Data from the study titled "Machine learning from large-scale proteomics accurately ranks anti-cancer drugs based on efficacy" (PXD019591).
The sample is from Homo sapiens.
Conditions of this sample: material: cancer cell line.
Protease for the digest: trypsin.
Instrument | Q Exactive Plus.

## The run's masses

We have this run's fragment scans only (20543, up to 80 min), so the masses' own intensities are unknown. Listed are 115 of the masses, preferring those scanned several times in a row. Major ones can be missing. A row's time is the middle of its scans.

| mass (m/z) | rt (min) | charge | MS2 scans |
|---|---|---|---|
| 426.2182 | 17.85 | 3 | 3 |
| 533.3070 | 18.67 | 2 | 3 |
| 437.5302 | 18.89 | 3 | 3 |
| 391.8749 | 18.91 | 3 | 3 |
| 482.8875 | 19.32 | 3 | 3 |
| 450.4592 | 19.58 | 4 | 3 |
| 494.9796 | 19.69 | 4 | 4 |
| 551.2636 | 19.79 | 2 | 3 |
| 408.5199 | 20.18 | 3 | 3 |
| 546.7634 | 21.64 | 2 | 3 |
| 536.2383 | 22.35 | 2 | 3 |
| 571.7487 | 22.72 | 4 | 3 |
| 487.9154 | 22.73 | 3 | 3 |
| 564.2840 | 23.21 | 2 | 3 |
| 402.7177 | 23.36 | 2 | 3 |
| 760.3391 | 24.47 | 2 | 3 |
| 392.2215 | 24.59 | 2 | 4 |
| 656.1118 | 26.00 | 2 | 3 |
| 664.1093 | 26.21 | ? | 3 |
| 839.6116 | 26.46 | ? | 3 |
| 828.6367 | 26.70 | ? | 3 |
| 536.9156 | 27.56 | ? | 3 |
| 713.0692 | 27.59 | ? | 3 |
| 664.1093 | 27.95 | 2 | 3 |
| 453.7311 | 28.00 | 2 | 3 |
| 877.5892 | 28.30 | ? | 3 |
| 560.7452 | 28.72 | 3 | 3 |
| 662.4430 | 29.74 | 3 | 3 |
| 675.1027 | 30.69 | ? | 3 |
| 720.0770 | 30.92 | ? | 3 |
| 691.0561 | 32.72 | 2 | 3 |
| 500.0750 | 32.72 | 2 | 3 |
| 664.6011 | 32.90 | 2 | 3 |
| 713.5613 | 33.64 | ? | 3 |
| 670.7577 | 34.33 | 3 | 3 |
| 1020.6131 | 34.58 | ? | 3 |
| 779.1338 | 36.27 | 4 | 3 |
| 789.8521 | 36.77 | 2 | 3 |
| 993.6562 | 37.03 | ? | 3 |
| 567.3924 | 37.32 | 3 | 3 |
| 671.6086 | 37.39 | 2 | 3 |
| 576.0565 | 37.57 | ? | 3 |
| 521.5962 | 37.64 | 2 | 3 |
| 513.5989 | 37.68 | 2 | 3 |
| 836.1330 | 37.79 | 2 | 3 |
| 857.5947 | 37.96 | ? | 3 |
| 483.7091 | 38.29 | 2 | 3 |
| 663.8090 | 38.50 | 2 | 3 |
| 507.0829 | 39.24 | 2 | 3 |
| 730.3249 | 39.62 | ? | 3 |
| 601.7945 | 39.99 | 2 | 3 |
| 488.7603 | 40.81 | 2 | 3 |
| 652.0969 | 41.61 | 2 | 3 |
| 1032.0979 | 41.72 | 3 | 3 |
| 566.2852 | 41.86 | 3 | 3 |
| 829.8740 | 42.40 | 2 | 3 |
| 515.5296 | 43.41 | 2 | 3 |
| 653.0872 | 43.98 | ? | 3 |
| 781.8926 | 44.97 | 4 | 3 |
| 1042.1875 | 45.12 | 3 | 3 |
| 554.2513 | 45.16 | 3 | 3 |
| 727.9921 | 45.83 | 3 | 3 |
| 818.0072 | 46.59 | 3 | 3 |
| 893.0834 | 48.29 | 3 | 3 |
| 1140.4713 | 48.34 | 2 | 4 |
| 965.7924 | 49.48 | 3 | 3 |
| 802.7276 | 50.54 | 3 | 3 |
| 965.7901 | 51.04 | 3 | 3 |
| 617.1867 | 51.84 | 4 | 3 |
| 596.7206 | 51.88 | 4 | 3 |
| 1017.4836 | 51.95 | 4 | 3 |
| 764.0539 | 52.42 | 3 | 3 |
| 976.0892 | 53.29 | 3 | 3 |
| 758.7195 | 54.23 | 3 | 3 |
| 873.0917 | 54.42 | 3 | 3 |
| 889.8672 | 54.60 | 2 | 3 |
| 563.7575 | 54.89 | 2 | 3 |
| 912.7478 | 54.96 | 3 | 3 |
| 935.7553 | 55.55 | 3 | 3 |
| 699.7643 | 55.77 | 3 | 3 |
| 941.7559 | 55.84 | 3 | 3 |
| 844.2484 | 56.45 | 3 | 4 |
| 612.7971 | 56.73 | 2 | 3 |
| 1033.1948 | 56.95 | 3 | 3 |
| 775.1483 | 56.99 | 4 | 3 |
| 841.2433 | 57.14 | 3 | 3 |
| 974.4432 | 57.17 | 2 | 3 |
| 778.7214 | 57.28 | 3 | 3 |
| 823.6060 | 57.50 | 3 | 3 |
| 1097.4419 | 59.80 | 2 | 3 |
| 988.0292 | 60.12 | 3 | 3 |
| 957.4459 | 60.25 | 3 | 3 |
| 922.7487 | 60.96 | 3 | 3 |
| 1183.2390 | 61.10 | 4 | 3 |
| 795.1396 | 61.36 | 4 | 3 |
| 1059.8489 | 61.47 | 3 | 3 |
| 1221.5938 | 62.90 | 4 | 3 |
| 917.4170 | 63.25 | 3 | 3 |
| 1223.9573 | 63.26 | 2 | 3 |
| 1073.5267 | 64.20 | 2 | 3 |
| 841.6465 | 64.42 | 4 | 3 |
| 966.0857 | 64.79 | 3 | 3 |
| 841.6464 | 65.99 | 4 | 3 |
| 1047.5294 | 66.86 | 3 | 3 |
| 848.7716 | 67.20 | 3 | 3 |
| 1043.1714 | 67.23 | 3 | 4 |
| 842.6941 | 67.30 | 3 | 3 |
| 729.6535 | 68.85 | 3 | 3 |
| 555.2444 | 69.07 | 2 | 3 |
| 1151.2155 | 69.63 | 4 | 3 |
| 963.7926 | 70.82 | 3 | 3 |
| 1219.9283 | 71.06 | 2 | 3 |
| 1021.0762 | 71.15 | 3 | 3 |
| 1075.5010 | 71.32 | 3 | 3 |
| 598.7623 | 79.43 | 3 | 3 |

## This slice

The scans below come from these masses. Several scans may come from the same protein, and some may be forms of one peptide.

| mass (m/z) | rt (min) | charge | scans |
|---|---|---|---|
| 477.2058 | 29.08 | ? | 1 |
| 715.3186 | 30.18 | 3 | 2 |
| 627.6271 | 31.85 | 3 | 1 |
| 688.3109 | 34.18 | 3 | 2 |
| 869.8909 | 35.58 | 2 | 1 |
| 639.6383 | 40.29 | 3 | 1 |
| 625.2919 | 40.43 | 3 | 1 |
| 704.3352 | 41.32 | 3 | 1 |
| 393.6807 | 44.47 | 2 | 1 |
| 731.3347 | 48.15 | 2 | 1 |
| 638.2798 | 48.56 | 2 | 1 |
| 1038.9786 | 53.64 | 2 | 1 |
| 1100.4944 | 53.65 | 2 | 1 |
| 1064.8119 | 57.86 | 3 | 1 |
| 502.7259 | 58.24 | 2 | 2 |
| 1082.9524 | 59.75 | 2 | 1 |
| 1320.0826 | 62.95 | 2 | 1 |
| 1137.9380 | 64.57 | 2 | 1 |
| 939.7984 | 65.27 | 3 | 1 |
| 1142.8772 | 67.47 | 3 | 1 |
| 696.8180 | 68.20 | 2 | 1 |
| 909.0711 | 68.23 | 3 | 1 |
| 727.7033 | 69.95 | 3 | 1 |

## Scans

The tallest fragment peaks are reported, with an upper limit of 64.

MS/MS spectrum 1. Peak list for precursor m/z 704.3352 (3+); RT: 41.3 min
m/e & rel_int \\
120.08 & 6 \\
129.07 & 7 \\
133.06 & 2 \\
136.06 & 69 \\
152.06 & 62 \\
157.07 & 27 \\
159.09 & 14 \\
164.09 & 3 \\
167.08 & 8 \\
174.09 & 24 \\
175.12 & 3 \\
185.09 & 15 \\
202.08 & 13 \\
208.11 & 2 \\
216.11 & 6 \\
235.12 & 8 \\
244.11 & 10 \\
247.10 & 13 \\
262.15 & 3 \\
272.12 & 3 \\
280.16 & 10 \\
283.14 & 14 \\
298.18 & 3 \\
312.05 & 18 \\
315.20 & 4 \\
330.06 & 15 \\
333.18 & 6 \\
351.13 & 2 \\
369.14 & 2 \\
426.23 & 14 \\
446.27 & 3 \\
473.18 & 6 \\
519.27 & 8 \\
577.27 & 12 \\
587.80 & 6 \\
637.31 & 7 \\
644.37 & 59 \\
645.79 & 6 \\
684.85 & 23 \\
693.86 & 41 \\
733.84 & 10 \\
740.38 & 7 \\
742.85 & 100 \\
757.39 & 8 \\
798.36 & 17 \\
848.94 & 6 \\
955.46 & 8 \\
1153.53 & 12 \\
Suggested sequence: NSPSLQPPHPGSST(+79.97)PTLASR, probability 0.60; or NSPSLQPPHPGSS(+79.97)TPTLASR, probability 0.25; or NSPSLQPPHPGS(+79.97)STPTLASR, probability 0.15
The fragments leave the site open.
Explained peaks for the first candidate:
| m/z | ion |
|---|---|
| 175.12 | y1 |
| 262.15 | y2 |
| 333.18 | y3 |
| 446.27 | y4 |
| 644.37 | y6 |
| 1153.53 | y11 |
| 577.27 | y11^2 |
| 645.79 | y12^2 |
| 742.85 | y14^2 |
| 955.46 | y18^2 |
| 637.31 | y18^3 |
| 202.08 | b2 |
| 693.86 | y14-H3PO4^2 |
| 798.36 | y15-NH3^2 |
| 369.14 | b4-NH3 |
| 174.09 | a2 |
| 167.08 | SP-H2O internal |
| 185.09 | SP internal |
| 235.12 | PH internal |
| 272.12 | SPS internal |
| 280.16 | PSL-H2O internal |
| 298.18 | PSL internal |
| 426.23 | PSLQ internal |

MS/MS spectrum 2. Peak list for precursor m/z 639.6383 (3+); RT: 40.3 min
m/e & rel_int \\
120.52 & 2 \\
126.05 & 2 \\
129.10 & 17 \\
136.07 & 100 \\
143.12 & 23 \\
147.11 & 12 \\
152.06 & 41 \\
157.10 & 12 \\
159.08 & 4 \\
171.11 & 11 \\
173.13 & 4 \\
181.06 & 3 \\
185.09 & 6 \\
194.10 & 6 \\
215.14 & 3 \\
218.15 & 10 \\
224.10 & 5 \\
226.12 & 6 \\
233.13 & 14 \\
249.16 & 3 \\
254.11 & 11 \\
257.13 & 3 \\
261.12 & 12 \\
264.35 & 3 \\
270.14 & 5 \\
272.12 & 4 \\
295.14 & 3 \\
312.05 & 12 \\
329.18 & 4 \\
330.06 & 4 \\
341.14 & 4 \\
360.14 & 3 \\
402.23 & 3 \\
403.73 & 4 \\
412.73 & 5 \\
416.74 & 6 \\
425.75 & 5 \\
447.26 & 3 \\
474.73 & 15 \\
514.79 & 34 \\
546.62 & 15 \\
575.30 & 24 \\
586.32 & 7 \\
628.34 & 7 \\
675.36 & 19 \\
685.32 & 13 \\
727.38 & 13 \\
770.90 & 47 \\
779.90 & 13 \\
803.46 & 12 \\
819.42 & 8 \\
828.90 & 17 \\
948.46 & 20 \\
Suggested sequence: YPSSISSS(+79.97)PQKDLTQAK, probability 0.60; or YPSSISS(+79.97)SPQKDLTQAK, probability 0.20; or YPSSIS(+79.97)SSPQKDLTQAK, probability 0.15
The fragments leave the site open.
Explained peaks for the first candidate:
| m/z | ion |
|---|---|
| 147.11 | y1 |
| 218.15 | y2 |
| 447.26 | y4 |
| 675.36 | y6 |
| 803.46 | y7 |
| 402.23 | y7^2 |
| 514.79 | y9^2 |
| 685.32 | y12^2 |
| 828.90 | y15^2 |
| 261.12 | b2 |
| 129.10 | y1-H2O |
| 329.18 | y3-NH3 |
| 779.90 | y15-H3PO4^2 |
| 233.13 | a2 |
| 254.11 | PSS-H2O internal |
| 272.12 | PSS internal |

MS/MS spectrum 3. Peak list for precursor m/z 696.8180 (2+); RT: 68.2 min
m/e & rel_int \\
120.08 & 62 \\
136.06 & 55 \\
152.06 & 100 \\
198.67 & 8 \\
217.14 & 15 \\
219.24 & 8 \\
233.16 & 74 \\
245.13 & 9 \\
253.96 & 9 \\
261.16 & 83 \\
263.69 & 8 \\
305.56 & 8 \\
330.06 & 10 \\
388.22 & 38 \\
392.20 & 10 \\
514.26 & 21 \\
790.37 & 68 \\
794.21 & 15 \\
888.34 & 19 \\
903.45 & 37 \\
Suggested sequence: FLMLFEGS(+79.97)PSGK, probability 0.90
Explained peaks:
| m/z | ion |
|---|---|
| 388.22 | y4 |
| 888.34 | y8 |
| 261.16 | b2 |
| 392.20 | b3 |
| 514.26 | y6-H3PO4 |
| 790.37 | y8-H3PO4 |
| 903.45 | y9-H3PO4 |
| 233.16 | a2 |
| 217.14 | LM-CO internal |
| 245.13 | LM internal |
| 120.08 | immonium F |

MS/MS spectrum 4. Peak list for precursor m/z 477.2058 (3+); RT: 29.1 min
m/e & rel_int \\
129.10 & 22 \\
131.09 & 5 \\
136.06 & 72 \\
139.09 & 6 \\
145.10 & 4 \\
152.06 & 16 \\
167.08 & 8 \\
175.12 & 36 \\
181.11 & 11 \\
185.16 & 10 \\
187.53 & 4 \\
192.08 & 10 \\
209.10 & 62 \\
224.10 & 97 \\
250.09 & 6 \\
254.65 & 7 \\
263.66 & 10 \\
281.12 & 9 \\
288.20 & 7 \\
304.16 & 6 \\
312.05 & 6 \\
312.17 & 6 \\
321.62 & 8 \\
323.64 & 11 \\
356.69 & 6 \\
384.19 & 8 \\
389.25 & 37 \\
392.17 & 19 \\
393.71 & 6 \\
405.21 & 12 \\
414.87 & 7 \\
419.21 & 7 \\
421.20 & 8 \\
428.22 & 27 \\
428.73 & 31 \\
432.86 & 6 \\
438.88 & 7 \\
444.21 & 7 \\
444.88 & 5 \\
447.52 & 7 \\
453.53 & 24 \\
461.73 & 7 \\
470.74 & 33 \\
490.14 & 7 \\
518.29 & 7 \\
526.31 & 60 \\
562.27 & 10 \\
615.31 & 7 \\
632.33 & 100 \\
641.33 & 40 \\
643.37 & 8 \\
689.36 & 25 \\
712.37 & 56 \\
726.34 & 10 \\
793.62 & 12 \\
Suggested sequence: AHS(+79.97)NPMADHTLR, probability 0.99
Explained peaks:
| m/z | ion |
|---|---|
| 175.12 | y1 |
| 288.20 | y2 |
| 389.25 | y3 |
| 526.31 | y4 |
| 263.66 | y4^2 |
| 641.33 | y5 |
| 712.37 | y6 |
| 356.69 | y6^2 |
| 470.74 | y8^2 |
| 453.53 | y11^3 |
| 209.10 | b2 |
| 490.14 | b4 |
| 254.65 | y4-H2O^2 |
| 312.17 | y5-H2O^2 |
| 461.73 | y8-H2O^2 |
| 562.27 | y10-H3PO4^2 |
| 392.17 | b4-H3PO4 |
| 181.11 | a2 |

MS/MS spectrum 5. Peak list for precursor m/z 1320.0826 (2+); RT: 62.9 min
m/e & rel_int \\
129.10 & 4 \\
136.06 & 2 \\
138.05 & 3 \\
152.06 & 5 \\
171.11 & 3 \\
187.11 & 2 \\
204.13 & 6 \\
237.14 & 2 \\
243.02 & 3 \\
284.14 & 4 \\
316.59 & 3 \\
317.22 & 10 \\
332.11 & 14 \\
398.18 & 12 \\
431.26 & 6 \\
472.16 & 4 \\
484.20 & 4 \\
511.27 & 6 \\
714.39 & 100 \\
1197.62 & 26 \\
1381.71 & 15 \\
Suggested sequence: AVS(+79.97)EDVSN(+0.98)GSSGSPSPGDTLPWNLGK, probability 0.35; or AVSEDVSNGSSGS(+79.97)PSPGDTLPWNLGK selected as M+1, probability 0.25; or AVS(+79.97)EDVSNGSSGSPSPGDTLPWNLGK selected as M+1, probability 0.10; or AVSEDVSNGSS(+79.97)GSPSPGDTLPWNLGK selected as M+1, probability 0.05
Explained peaks for the first candidate:
| m/z | ion |
|---|---|
| 204.13 | y2 |
| 317.22 | y3 |
| 431.26 | y4 |
| 714.39 | y6 |
| 1197.62 | y11 |
| 1381.71 | y13 |
| 171.11 | b2 |
| 129.10 | y1-H2O |
| 187.11 | y2-NH3 |
| 484.20 | b5-H3PO4 |
| 284.14 | PW internal |
| 398.18 | PWN internal |
| 511.27 | LPWN internal |

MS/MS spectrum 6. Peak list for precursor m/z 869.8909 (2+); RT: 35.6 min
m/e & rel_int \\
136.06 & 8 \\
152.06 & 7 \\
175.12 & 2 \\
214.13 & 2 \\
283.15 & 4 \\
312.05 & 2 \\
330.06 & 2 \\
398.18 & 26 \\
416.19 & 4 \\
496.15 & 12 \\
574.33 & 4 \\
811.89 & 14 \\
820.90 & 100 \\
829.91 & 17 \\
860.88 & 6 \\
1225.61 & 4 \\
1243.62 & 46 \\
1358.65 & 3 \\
Suggested sequence: RGS(+79.97)DPASGEVEASQLR, probability 0.90
Explained peaks:
| m/z | ion |
|---|---|
| 175.12 | y1 |
| 574.33 | y5 |
| 1243.62 | y12 |
| 1358.65 | y13 |
| 214.13 | b2 |
| 496.15 | b4 |
| 1225.61 | y12-H2O |
| 283.15 | b3-H3PO4 |
| 398.18 | b4-H3PO4 |
| 820.90 | p-H3PO4^2 |
| 860.88 | p-H2O^2 |

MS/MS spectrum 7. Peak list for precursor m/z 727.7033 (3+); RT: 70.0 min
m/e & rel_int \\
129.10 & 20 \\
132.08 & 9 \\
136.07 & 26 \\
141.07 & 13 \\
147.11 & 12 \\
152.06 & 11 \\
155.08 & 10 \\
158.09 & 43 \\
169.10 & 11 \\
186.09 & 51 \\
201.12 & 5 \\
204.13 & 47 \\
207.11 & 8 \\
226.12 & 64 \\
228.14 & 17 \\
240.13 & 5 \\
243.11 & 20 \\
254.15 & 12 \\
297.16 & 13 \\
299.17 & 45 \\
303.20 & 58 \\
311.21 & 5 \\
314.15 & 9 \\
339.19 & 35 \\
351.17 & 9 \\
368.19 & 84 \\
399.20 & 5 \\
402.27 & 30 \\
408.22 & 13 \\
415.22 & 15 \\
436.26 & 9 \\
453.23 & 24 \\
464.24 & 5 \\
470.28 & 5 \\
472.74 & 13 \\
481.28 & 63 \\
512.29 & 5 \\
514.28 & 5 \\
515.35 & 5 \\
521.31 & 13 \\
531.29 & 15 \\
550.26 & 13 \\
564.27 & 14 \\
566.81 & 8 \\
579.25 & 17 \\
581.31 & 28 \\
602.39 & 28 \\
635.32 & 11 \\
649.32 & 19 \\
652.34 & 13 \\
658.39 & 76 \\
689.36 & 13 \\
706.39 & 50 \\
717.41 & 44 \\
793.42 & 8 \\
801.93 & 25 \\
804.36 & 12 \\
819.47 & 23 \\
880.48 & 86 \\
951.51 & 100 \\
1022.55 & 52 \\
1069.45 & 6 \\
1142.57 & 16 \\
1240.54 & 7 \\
Suggested sequence: NAIS(+79.97)LPQLNQAAYDSLVVGK, probability 0.99
Explained peaks:
| m/z | ion |
|---|---|
| 147.11 | y1 |
| 204.13 | y2 |
| 303.20 | y3 |
| 402.27 | y4 |
| 515.35 | y5 |
| 602.39 | y6 |
| 717.41 | y7 |
| 880.48 | y8 |
| 951.51 | y9 |
| 1022.55 | y10 |
| 801.93 | y15^2 |
| 186.09 | b2 |
| 299.17 | b3 |
| 579.25 | b5 |
| 804.36 | b7 |
| 129.10 | y1-H2O |
| 566.81 | y11-H2O^2 |
| 793.42 | y15-NH3^2 |
| 368.19 | b4-H3PO4 |
| 481.28 | b5-H3PO4 |
| 706.39 | b7-H3PO4 |
| 819.47 | b8-H3PO4 |
| 158.09 | a2 |
| 201.12 | SL internal |
| 226.12 | PQ internal |
| 228.14 | LN internal |
| 243.11 | NQ internal |
| 314.15 | NQA internal |
| 415.22 | DSLV internal |
| 581.31 | PQLNQ internal |
| 652.34 | PQLNQA internal |
| 136.07 | immonium Y |

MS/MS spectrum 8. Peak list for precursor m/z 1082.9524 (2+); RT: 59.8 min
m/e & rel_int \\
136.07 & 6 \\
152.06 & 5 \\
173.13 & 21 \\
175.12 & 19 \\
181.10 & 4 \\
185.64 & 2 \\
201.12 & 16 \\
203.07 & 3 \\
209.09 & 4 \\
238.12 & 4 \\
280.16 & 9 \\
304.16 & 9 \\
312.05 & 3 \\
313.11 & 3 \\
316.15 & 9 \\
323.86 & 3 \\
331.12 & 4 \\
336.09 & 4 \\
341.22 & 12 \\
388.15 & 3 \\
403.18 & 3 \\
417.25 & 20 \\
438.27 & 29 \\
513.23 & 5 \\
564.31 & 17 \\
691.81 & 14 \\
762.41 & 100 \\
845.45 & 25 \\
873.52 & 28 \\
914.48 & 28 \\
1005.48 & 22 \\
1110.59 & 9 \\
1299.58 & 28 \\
Suggested sequence: TVDSQGPT(+79.97)PVC(+57.02)T(+79.97)PTFLER, probability 0.85; or TVDS(+79.97)QGPTPVC(+57.02)T(+79.97)PTFLER, probability 0.15
The fragments leave the site open.
Explained peaks for the first candidate:
| m/z | ion |
|---|---|
| 175.12 | y1 |
| 304.16 | y2 |
| 417.25 | y3 |
| 564.31 | y4 |
| 762.41 | y6 |
| 1299.58 | y10 |
| 201.12 | b2 |
| 316.15 | b3 |
| 845.45 | y7-H3PO4 |
| 1005.48 | y8-H3PO4 |
| 691.81 | y11-H3PO4^2 |
| 513.23 | b5-H2O |
| 173.13 | a2 |
| 203.07 | DS internal |
| 313.11 | DSQ-H2O internal |
| 331.12 | DSQ internal |
| 336.09 | GPT(+79.97) internal |
| 388.15 | DSQG internal |

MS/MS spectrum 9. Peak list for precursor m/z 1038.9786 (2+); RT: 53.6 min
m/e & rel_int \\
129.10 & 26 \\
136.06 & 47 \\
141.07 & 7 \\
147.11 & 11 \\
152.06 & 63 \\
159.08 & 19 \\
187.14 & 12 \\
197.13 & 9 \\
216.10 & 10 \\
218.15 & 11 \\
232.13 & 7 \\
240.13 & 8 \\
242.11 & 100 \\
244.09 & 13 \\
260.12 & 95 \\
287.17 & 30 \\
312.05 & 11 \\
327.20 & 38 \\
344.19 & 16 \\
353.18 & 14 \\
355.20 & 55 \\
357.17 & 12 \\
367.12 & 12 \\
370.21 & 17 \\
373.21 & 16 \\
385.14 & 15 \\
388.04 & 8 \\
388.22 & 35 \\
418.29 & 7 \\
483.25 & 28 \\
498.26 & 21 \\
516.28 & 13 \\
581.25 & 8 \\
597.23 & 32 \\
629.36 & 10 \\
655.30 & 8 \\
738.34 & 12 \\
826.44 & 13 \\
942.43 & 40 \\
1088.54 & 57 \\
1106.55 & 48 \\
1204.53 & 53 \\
Suggested sequence: TGTLQDGTVFDTNIQTS(+79.97)AK, probability 0.95
Explained peaks:
| m/z | ion |
|---|---|
| 147.11 | y1 |
| 218.15 | y2 |
| 385.14 | y3 |
| 942.43 | y8 |
| 1204.53 | y10 |
| 159.08 | b2 |
| 260.12 | b3 |
| 373.21 | b4 |
| 129.10 | y1-H2O |
| 287.17 | y3-H3PO4 |
| 388.22 | y4-H3PO4 |
| 516.28 | y5-H3PO4 |
| 597.23 | y5-NH3 |
| 629.36 | y6-H3PO4 |
| 1106.55 | y10-H3PO4 |
| 141.07 | b2-H2O |
| 242.11 | b3-H2O |
| 355.20 | b4-H2O |
| 483.25 | b5-H2O |
| 655.30 | b7-H2O |
| 232.13 | a3 |
| 216.10 | TN internal |
| 244.09 | QD internal |
| 357.17 | LQD internal |

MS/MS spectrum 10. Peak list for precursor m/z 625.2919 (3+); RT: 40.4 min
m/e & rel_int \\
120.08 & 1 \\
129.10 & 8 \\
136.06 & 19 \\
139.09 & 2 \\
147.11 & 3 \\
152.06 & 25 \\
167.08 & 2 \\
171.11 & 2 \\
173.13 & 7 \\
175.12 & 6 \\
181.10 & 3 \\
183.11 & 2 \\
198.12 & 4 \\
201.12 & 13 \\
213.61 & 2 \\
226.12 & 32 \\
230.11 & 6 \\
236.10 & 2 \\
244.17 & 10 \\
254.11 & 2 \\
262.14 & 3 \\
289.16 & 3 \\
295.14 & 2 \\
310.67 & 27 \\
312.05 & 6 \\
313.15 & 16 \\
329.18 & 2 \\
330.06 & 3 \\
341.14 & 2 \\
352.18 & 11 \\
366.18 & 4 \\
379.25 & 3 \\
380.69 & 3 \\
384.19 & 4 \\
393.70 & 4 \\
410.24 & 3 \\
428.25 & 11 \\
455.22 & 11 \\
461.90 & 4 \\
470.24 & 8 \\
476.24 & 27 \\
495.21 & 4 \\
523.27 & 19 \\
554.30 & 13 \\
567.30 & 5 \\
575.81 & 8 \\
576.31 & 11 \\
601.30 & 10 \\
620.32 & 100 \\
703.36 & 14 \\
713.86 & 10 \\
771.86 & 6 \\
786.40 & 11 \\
Suggested sequence: LSMPQSAAVSTT(+79.97)PPHNR, probability 0.90; or LSMPQSAAVS(+79.97)TTPPHNR, probability 0.05
The fragments leave the site open.
Explained peaks for the first candidate:
| m/z | ion |
|---|---|
| 175.12 | y1 |
| 289.16 | y2 |
| 213.61 | y3^2 |
| 523.27 | y4 |
| 262.14 | y4^2 |
| 620.32 | y5 |
| 310.67 | y5^2 |
| 495.21 | y8^2 |
| 771.86 | y14^2 |
| 201.12 | b2 |
| 703.36 | y6-H3PO4 |
| 352.18 | y6-H3PO4^2 |
| 183.11 | b2-H2O |
| 173.13 | a2 |
| 171.11 | AV internal |
| 198.12 | PQ-CO internal |
| 226.12 | PQ internal |
| 230.11 | SAA internal |
| 295.14 | PQS-H2O internal |
| 313.15 | PQS internal |
| 329.18 | SAAV internal |
| 384.19 | PQSA internal |
| 455.22 | PQSAA internal |

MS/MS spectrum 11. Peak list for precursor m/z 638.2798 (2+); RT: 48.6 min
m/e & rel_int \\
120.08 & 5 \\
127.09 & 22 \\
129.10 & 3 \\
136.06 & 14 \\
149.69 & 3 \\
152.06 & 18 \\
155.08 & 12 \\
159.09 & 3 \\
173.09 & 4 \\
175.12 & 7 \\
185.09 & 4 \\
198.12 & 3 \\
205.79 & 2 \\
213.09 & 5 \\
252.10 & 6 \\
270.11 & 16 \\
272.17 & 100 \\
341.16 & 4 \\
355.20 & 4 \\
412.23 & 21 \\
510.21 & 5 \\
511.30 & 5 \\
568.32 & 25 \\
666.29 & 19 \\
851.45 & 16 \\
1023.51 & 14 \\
Suggested sequence: GPDGPWGVGT(+79.97)PR, probability 0.99
Explained peaks:
| m/z | ion |
|---|---|
| 175.12 | y1 |
| 272.17 | y2 |
| 510.21 | y4 |
| 666.29 | y6 |
| 155.08 | b2 |
| 270.11 | b3 |
| 355.20 | y3-H3PO4 |
| 412.23 | y4-H3PO4 |
| 511.30 | y5-H3PO4 |
| 568.32 | y6-H3PO4 |
| 851.45 | y8-H3PO4 |
| 1023.51 | y10-H3PO4 |
| 252.10 | b3-H2O |
| 127.09 | a2 |
| 185.09 | PD-CO internal |
| 213.09 | PD internal |
| 341.16 | GPW internal |
| 159.09 | immonium W |

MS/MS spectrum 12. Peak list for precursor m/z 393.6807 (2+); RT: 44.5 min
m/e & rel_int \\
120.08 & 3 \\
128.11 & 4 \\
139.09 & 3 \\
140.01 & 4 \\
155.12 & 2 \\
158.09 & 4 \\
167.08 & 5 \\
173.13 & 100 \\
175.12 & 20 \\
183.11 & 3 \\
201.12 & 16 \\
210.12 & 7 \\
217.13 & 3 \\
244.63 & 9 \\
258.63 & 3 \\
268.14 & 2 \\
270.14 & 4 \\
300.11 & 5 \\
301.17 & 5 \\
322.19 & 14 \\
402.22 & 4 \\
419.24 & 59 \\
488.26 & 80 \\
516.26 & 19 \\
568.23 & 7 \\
Suggested sequence: unassigned

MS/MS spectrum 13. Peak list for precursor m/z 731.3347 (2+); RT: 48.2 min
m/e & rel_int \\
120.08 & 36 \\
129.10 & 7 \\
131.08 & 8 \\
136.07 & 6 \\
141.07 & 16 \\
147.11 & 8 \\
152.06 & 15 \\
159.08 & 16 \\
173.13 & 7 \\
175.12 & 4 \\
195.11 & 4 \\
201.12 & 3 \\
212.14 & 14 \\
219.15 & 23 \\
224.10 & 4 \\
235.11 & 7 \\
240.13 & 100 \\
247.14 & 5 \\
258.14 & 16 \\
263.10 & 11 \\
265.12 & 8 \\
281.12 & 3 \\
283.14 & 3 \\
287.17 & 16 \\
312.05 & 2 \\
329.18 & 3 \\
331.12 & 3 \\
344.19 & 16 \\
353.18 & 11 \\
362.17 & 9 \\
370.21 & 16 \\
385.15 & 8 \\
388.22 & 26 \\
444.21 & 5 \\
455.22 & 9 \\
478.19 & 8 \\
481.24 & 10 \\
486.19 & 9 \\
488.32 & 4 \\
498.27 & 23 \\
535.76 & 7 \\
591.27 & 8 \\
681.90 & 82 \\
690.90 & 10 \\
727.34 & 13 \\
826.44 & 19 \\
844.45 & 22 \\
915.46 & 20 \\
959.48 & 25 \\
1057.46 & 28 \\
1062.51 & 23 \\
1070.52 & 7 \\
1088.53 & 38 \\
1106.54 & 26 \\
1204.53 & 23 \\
Compared with scan 9, this peptide measures about 615.29 Da lighter. The peaks in common include scan 9's y1, y3 and y10.
Suggested sequence: GTVFDTNIQTS(+79.97)AK, probability 0.98
Explained peaks:
| m/z | ion |
|---|---|
| 147.11 | y1 |
| 385.15 | y3 |
| 486.19 | y4 |
| 727.34 | y6 |
| 1057.46 | y9 |
| 1204.53 | y10 |
| 159.08 | b2 |
| 258.14 | b3 |
| 129.10 | y1-H2O |
| 201.12 | y2-NH3 |
| 287.17 | y3-H3PO4 |
| 388.22 | y4-H3PO4 |
| 844.45 | y8-H3PO4 |
| 959.48 | y9-H3PO4 |
| 1106.54 | y10-H3PO4 |
| 141.07 | b2-H2O |
| 240.13 | b3-H2O |
| 131.08 | a2 |
| 219.15 | VF-CO internal |
| 235.11 | FD-CO internal |
| 247.14 | VF internal |
| 263.10 | FD internal |
| 329.18 | TNI internal |
| 331.12 | DTN internal |
| 362.17 | VFD internal |
| 444.21 | DTNI internal |
| 478.19 | FDTN internal |
| 120.08 | immonium F |

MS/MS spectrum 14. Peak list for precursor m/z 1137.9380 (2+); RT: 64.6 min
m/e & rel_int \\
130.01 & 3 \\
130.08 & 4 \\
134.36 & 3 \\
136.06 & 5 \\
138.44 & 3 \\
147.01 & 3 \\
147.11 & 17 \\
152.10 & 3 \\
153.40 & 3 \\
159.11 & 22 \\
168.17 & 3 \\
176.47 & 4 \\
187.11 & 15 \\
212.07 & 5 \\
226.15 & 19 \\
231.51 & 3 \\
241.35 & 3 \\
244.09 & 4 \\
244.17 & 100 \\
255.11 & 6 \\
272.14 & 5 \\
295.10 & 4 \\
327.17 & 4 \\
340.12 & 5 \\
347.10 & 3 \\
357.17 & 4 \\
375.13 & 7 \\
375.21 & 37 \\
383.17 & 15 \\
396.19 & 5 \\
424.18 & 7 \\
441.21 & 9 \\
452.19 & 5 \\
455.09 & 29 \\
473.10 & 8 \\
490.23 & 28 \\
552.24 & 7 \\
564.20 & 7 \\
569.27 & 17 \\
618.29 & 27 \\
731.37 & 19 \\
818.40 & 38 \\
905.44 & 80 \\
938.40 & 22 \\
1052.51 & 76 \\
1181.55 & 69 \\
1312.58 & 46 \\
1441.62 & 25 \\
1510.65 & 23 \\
Suggested sequence: SVAS(+79.97)NQS(+79.97)EMEFSSLQDMPK, probability 0.95
Explained peaks:
| m/z | ion |
|---|---|
| 147.11 | y1 |
| 244.17 | y2 |
| 375.21 | y3 |
| 490.23 | y4 |
| 618.29 | y5 |
| 731.37 | y6 |
| 818.40 | y7 |
| 905.44 | y8 |
| 1052.51 | y9 |
| 1181.55 | y10 |
| 1312.58 | y11 |
| 1441.62 | y12 |
| 187.11 | b2 |
| 130.08 | y1-NH3 |
| 226.15 | y2-H2O |
| 1510.65 | y13-H3PO4 |
| 327.17 | b4-H3PO4 |
| 441.21 | b5-H3PO4 |
| 569.27 | b6-H3PO4 |
| 159.11 | a2 |
| 244.09 | QD internal |
| 375.13 | QDM internal |

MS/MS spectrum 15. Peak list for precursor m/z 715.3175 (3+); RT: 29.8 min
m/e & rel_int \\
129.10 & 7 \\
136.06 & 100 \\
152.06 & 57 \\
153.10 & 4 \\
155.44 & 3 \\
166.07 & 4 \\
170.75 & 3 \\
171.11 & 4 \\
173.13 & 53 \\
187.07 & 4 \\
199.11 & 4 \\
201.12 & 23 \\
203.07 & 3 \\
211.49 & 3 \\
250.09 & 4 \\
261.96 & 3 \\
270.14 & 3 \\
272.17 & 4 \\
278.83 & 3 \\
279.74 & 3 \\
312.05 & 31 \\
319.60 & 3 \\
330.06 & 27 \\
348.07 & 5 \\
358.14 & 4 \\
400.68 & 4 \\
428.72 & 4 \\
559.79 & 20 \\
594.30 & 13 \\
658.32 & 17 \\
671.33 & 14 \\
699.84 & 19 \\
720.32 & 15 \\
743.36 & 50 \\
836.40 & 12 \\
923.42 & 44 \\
Suggested sequence: SLSSGESGPGS(+79.97)PTHSHSLSPR, probability 0.75; or SLSSGESGPGSPTHSHSLS(+79.97)PR, probability 0.10
The fragments leave the site open.
Explained peaks for the first candidate:
| m/z | ion |
|---|---|
| 272.17 | y2 |
| 559.79 | y10^2 |
| 720.32 | y13^2 |
| 201.12 | b2 |
| 594.30 | y11-H3PO4^2 |
| 671.33 | y13-H3PO4^2 |
| 699.84 | y14-H3PO4^2 |
| 743.36 | y15-H3PO4^2 |
| 836.40 | y17-H3PO4^2 |
| 923.42 | y19-H3PO4^2 |
| 270.14 | b3-H2O |
| 173.13 | a2 |
| 171.11 | PT-CO internal |
| 187.07 | GE internal |
| 199.11 | PT internal |

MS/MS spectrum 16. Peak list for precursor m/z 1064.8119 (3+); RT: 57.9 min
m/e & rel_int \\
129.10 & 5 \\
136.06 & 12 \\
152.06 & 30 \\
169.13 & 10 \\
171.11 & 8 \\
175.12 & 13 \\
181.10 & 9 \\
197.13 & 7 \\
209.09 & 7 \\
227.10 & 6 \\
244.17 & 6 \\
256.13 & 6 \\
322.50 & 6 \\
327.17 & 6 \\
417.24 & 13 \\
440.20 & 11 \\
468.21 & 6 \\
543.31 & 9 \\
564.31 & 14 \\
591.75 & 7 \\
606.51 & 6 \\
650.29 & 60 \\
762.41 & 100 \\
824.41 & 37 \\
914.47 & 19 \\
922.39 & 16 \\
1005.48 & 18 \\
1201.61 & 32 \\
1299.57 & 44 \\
Suggested sequence: VSGTLDT(+79.97)PEKTVDSQGPTPVC(+57.02)T(+79.97)PTFLER, probability 0.30; or VSGTLDTPEKTVDS(+79.97)QGPTPVC(+57.02)T(+79.97)PTFLER, probability 0.10; or VS(+79.97)GTLDTPEKTVDSQGPTPVC(+57.02)T(+79.97)PTFLER, probability 0.05; or VSGTLDTPEKT(+79.97)VDSQGPTPVC(+57.02)T(+79.97)PTFLER, probability 0.05
The fragments leave the site open.
Explained peaks for the first candidate:
| m/z | ion |
|---|---|
| 175.12 | y1 |
| 417.24 | y3 |
| 564.31 | y4 |
| 762.41 | y6 |
| 1299.57 | y10 |
| 650.29 | y10^2 |
| 1005.48 | y8-H3PO4 |
| 1201.61 | y10-H3PO4 |
| 327.17 | b4-H2O |
| 169.13 | PV-CO internal |
| 197.13 | PV internal |
| 209.09 | PE-H2O internal |
| 227.10 | PE internal |
| 256.13 | GPT internal |

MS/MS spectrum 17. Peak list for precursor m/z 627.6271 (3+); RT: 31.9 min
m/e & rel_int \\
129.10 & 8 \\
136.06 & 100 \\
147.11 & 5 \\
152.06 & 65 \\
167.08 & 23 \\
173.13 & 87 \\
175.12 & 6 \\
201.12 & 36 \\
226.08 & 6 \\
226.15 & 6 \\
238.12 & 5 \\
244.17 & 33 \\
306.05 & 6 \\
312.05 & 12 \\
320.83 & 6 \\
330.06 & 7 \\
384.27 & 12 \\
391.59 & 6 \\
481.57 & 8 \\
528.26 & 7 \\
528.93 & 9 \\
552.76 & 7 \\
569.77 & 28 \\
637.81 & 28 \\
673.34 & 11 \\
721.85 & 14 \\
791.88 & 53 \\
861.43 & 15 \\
Suggested sequence: SLAS(+79.97)PAGLQDGSAQHHPK, probability 0.90
Explained peaks:
| m/z | ion |
|---|---|
| 147.11 | y1 |
| 244.17 | y2 |
| 861.43 | y8 |
| 552.76 | y10^2 |
| 637.81 | y12^2 |
| 673.34 | y13^2 |
| 721.85 | y14^2 |
| 201.12 | b2 |
| 129.10 | y1-H2O |
| 226.15 | y2-H2O |
| 791.88 | y16-H3PO4^2 |
| 173.13 | a2 |

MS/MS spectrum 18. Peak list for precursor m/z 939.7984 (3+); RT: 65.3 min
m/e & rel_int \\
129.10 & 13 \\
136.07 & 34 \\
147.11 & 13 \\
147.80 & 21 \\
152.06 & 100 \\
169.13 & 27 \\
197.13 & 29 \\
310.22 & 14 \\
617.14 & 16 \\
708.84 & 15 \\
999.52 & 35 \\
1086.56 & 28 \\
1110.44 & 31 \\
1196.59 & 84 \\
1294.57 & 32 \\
Suggested sequence: S(+79.97)VDRLDETNLAPVLQSPDGNWVALK, probability 0.40; or SVDRLDET(+79.97)NLAPVLQSPDGNWVALK, probability 0.20
The fragments leave the site open.
Explained peaks for the first candidate:
| m/z | ion |
|---|---|
| 147.11 | y1 |
| 999.52 | y9 |
| 1086.56 | y10 |
| 1110.44 | b9 |
| 1294.57 | b11 |
| 129.10 | y1-H2O |
| 1196.59 | b11-H3PO4 |
| 169.13 | PV-CO internal |
| 197.13 | PV internal |

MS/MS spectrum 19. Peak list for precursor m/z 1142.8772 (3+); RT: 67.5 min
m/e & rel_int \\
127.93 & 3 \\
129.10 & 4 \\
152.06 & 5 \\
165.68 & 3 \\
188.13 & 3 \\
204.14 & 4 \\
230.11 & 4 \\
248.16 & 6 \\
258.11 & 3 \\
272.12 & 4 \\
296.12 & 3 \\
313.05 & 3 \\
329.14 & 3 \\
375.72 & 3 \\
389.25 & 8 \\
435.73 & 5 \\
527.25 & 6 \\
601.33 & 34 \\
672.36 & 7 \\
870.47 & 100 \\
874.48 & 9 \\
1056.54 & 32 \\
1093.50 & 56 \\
Suggested sequence: HNT(+79.97)PSLLEAALTQEASTPDSQVWPTAPDITR, probability 0.20; or HNTPSLLEAALTQEAST(+79.97)PDSQVWPTAPDITR, probability 0.15; or HNTPS(+79.97)LLEAALTQEASTPDSQVWPTAPDITR, probability 0.05; or HNTPSLLEAALTQEASTPDS(+79.97)QVWPTAPDITR, probability 0.05
The fragments leave the site open.
Explained peaks for the first candidate:
| m/z | ion |
|---|---|
| 389.25 | y3 |
| 601.33 | y5 |
| 672.36 | y6 |
| 870.47 | y8 |
| 435.73 | y8^2 |
| 1056.54 | y9 |
| 230.11 | TQ internal |
| 258.11 | QE internal |
| 272.12 | EAA internal |
| 329.14 | QEA internal |
| 527.25 | PDSQV internal |

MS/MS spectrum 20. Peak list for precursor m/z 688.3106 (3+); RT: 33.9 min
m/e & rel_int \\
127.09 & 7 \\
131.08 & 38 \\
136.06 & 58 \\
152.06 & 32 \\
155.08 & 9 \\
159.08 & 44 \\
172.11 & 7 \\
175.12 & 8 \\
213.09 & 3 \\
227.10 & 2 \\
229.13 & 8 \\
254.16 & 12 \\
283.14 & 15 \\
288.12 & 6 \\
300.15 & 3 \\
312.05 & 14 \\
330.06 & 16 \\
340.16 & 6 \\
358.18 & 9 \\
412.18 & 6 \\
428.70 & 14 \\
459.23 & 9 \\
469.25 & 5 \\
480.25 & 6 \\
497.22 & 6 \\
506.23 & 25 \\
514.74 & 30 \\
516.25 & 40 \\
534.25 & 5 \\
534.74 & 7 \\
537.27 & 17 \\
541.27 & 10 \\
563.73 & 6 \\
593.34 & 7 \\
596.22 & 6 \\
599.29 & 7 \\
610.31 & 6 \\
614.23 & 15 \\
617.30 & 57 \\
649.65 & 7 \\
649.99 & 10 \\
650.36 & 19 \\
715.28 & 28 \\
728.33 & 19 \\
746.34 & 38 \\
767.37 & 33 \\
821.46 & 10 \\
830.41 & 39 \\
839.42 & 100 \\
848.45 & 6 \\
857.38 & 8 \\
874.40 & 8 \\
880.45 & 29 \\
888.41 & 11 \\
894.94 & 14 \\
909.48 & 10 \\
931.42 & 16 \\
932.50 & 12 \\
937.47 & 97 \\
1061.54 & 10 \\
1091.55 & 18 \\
Suggested sequence: SAEPRPELGPGQETGTNS(+79.97)R, probability 0.95
Explained peaks:
| m/z | ion |
|---|---|
| 175.12 | y1 |
| 614.23 | y5 |
| 715.28 | y6 |
| 563.73 | y10^2 |
| 888.41 | y16^2 |
| 159.08 | b2 |
| 288.12 | b3 |
| 541.27 | b5 |
| 767.37 | b7 |
| 880.45 | b8 |
| 937.47 | b9 |
| 1091.55 | b11 |
| 610.31 | b12^2 |
| 358.18 | y3-H3PO4 |
| 459.23 | y4-H3PO4 |
| 516.25 | y5-H3PO4 |
| 596.22 | y5-H2O |
| 617.30 | y6-H3PO4 |
| 746.34 | y7-H3PO4 |
| 874.40 | y8-H3PO4 |
| 931.42 | y9-H3PO4 |
| 514.74 | y10-H3PO4^2 |
| 839.42 | y16-H3PO4^2 |
| 537.27 | b11-H2O^2 |
| 131.08 | a2 |
| 909.48 | a9 |
| 127.09 | GP-CO internal |
| 155.08 | GP internal |
| 227.10 | EP internal |
| 254.16 | PR internal |
| 283.14 | PGQ internal |
| 340.16 | GPGQ internal |
| 412.18 | PGQE internal |
| 480.25 | EPRP internal |
| 593.34 | PRPEL internal |
| 650.36 | PRPELG internal |

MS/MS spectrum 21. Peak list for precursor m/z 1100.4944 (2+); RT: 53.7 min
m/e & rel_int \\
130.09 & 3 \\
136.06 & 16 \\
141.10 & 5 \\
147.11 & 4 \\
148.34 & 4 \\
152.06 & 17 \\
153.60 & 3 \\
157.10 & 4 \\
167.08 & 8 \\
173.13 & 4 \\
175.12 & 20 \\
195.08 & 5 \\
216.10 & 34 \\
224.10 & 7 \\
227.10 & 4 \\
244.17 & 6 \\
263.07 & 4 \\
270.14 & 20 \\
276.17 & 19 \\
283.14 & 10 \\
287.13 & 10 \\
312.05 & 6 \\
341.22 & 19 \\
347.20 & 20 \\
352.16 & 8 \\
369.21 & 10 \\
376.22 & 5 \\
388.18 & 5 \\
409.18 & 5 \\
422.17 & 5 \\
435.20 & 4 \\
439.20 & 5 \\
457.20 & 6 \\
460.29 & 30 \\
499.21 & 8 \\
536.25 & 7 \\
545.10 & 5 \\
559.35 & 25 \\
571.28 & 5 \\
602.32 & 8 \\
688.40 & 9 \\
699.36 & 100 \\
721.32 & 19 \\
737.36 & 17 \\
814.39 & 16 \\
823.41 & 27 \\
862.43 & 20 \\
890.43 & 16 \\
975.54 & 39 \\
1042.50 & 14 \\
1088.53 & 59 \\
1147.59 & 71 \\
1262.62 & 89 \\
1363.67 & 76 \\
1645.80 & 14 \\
Suggested sequence: TVS(+79.97)VPSEGQFPEYPPEGATK, probability 0.50; or T(+79.97)VSVPSEGQFPEYPPEGATK, probability 0.25; or TVSVPS(+79.97)EGQFPEYPPEGATK, probability 0.15
The fragments leave the site open.
Explained peaks for the first candidate:
| m/z | ion |
|---|---|
| 147.11 | y1 |
| 376.22 | y4 |
| 602.32 | y6 |
| 699.36 | y7 |
| 862.43 | y8 |
| 1088.53 | y10 |
| 1363.67 | y12 |
| 130.09 | y1-NH3 |
| 536.25 | y10-NH3^2 |
| 270.14 | b3-H3PO4 |
| 369.21 | b4-H3PO4 |
| 173.13 | a2 |
Likely also present: SQATS(+79.97)PGQTNGDSSLEVLATR [z=2] - y1 175.12, b2 216.10, y2 276.17, b3 287.13, y3 347.20, b4 388.18, y4 460.29, y5 559.35, y6 688.40, y11 1147.59

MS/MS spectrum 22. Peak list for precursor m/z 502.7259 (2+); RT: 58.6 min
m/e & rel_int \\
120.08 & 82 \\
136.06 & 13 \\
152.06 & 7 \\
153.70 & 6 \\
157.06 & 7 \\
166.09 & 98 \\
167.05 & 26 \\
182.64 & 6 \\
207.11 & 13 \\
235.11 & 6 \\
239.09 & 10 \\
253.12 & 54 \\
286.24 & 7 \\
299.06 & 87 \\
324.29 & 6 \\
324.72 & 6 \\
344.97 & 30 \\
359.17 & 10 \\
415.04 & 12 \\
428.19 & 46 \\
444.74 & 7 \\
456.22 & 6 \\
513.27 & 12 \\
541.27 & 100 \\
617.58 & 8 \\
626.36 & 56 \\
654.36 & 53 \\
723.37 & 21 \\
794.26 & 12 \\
Suggested sequence: RSDS(+79.97)LLSF, probability 0.95
Explained peaks:
| m/z | ion |
|---|---|
| 166.09 | y1 |
| 253.12 | y2 |
| 359.17 | b3 |
| 235.11 | y2-H2O |
| 428.19 | b4-H3PO4 |
| 541.27 | b5-H3PO4 |
| 654.36 | b6-H3PO4 |
| 120.08 | immonium F |

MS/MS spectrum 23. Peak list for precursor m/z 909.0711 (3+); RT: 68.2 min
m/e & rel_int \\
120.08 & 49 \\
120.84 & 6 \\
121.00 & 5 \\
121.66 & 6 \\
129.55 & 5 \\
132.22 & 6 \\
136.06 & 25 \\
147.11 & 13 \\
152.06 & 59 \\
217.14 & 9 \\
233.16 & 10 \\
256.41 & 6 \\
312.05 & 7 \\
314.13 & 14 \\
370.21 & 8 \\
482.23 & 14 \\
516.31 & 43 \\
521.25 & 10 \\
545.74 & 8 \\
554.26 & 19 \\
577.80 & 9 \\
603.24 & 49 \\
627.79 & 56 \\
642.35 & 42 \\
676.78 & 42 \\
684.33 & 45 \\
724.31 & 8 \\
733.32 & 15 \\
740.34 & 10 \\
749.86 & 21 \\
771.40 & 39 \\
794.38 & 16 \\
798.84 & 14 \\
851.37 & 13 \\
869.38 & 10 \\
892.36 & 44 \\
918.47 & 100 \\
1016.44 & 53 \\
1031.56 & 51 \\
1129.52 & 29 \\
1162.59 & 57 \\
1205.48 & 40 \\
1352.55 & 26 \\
Suggested sequence: SGS(+79.97)PRPTEPTDFLMLFEGS(+79.97)PSGKK, probability 0.65; or S(+79.97)GSPRPTEPTDFLMLFEGS(+79.97)PSGKK, probability 0.15; or SGSPRPT(+79.97)EPTDFLMLFEGS(+79.97)PSGKK, probability 0.10
The fragments leave the site open.
Explained peaks for the first candidate:
| m/z | ion |
|---|---|
| 147.11 | y1 |
| 516.31 | y5 |
| 740.34 | y7 |
| 869.38 | y8 |
| 1016.44 | y9 |
| 1129.52 | y10 |
| 892.36 | b8 |
| 1205.48 | b11 |
| 603.24 | b11^2 |
| 1352.55 | b12 |
| 676.78 | b12^2 |
| 733.32 | b13^2 |
| 798.84 | b14^2 |
| 642.35 | y7-H3PO4 |
| 771.40 | y8-H3PO4 |
| 851.37 | y8-H2O |
| 918.47 | y9-H3PO4 |
| 1031.56 | y10-H3PO4 |
| 1162.59 | y11-H3PO4 |
| 794.38 | b8-H3PO4 |
| 554.26 | b11-H3PO4^2 |
| 627.79 | b12-H3PO4^2 |
| 684.33 | b13-H3PO4^2 |
| 724.31 | b13-H2O^2 |
| 749.86 | b14-H3PO4^2 |
| 314.13 | PTD internal |
| 370.21 | PSGK internal |
| 120.08 | immonium F |

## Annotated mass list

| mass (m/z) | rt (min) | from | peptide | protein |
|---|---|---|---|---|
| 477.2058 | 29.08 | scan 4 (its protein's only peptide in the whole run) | AHS(+79.97)NPMADHTLR | METTL1 (rests on one peptide) |
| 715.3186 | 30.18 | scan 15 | SLSSGESGPGS(+79.97)PTHSHSLSPR (site uncertain) | MAST2 |
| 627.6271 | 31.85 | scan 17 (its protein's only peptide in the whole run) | SLAS(+79.97)PAGLQDGSAQHHPK | HPS4 (rests on one peptide) |
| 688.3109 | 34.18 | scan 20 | SAEPRPELGPGQETGTNS(+79.97)R | MTCL1 |
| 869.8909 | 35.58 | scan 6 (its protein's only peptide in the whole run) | RGS(+79.97)DPASGEVEASQLR | TMEM40 (rests on one peptide) |
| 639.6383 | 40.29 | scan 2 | YPSSISSS(+79.97)PQKDLTQAK (site uncertain) | UBAP2L |
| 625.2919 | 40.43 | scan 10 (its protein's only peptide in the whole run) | LSMPQSAAVSTT(+79.97)PPHNR (site uncertain) | RALGAPB (rests on one peptide) |
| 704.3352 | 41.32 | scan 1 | NSPSLQPPHPGSST(+79.97)PTLASR (site uncertain) | ARHGEF40 |
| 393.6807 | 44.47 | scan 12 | unknown | - |
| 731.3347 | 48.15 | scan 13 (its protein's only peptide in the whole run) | GTVFDTNIQTS(+79.97)AK | FKBP3 (rests on one peptide) |
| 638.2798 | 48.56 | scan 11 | GPDGPWGVGT(+79.97)PR | ARHGEF40 |
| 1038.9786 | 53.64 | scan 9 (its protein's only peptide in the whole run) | TGTLQDGTVFDTNIQTS(+79.97)AK | FKBP3 (rests on one peptide) |
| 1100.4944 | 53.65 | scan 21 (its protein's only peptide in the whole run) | TVS(+79.97)VPSEGQFPEYPPEGATK (site uncertain) | RASAL2 (rests on one peptide) |
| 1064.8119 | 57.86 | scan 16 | VSGTLDT(+79.97)PEKTVDSQGPTPVC(+57.02)T(+79.97)PTFLER (only a guess) | NIFK, if the peptide is right |
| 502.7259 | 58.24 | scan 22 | RSDS(+79.97)LLSF | CDC42EP1 |
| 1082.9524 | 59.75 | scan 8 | TVDSQGPT(+79.97)PVC(+57.02)T(+79.97)PTFLER (site uncertain) | NIFK |
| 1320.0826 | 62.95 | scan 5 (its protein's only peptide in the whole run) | AVS(+79.97)EDVSN(+0.98)GSSGSPSPGDTLPWNLGK (only a guess) | PLEC (or a close relative), if the peptide is right (rests on one peptide) |
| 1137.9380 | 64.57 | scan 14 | SVAS(+79.97)NQS(+79.97)EMEFSSLQDMPK | CCAR2 |
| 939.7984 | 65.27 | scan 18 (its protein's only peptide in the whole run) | S(+79.97)VDRLDETNLAPVLQSPDGNWVALK (only a guess) | MYRIP, if the peptide is right (rests on one peptide) |
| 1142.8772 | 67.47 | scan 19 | HNT(+79.97)PSLLEAALTQEASTPDSQVWPTAPDITR (only a guess) | EDC4, if the peptide is right |
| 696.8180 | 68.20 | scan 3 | FLMLFEGS(+79.97)PSGK | CEP131 |
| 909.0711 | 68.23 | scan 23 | SGS(+79.97)PRPTEPTDFLMLFEGS(+79.97)PSGKK (site uncertain) | CEP131 |
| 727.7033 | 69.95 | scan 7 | NAIS(+79.97)LPQLNQAAYDSLVVGK | CDC42EP1 |

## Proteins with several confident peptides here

- Scans 1 and 11: 2 peptides of Rho guanine nucleotide exchange factor 40 (ARHGEF40, Q8TER5). These scans cover residues 1065-1076 and 1479-1498 of its 1519 residues.
- Scans 3 and 23: 2 peptides of Centrosomal protein of 131 kDa (CEP131, Q9UPN4). These scans cover residues 87-110 of its 1083 residues.
- Scans 7 and 22: 2 peptides of Cdc42 effector protein 1 (CDC42EP1, Q00587). These scans cover residues 118-137 and 189-196 of its 391 residues.
- Scans 9 and 13: 2 peptides of Peptidyl-prolyl cis-trans isomerase FKBP3 (FKBP3, Q00688). These scans cover residues 136-154 of its 224 residues.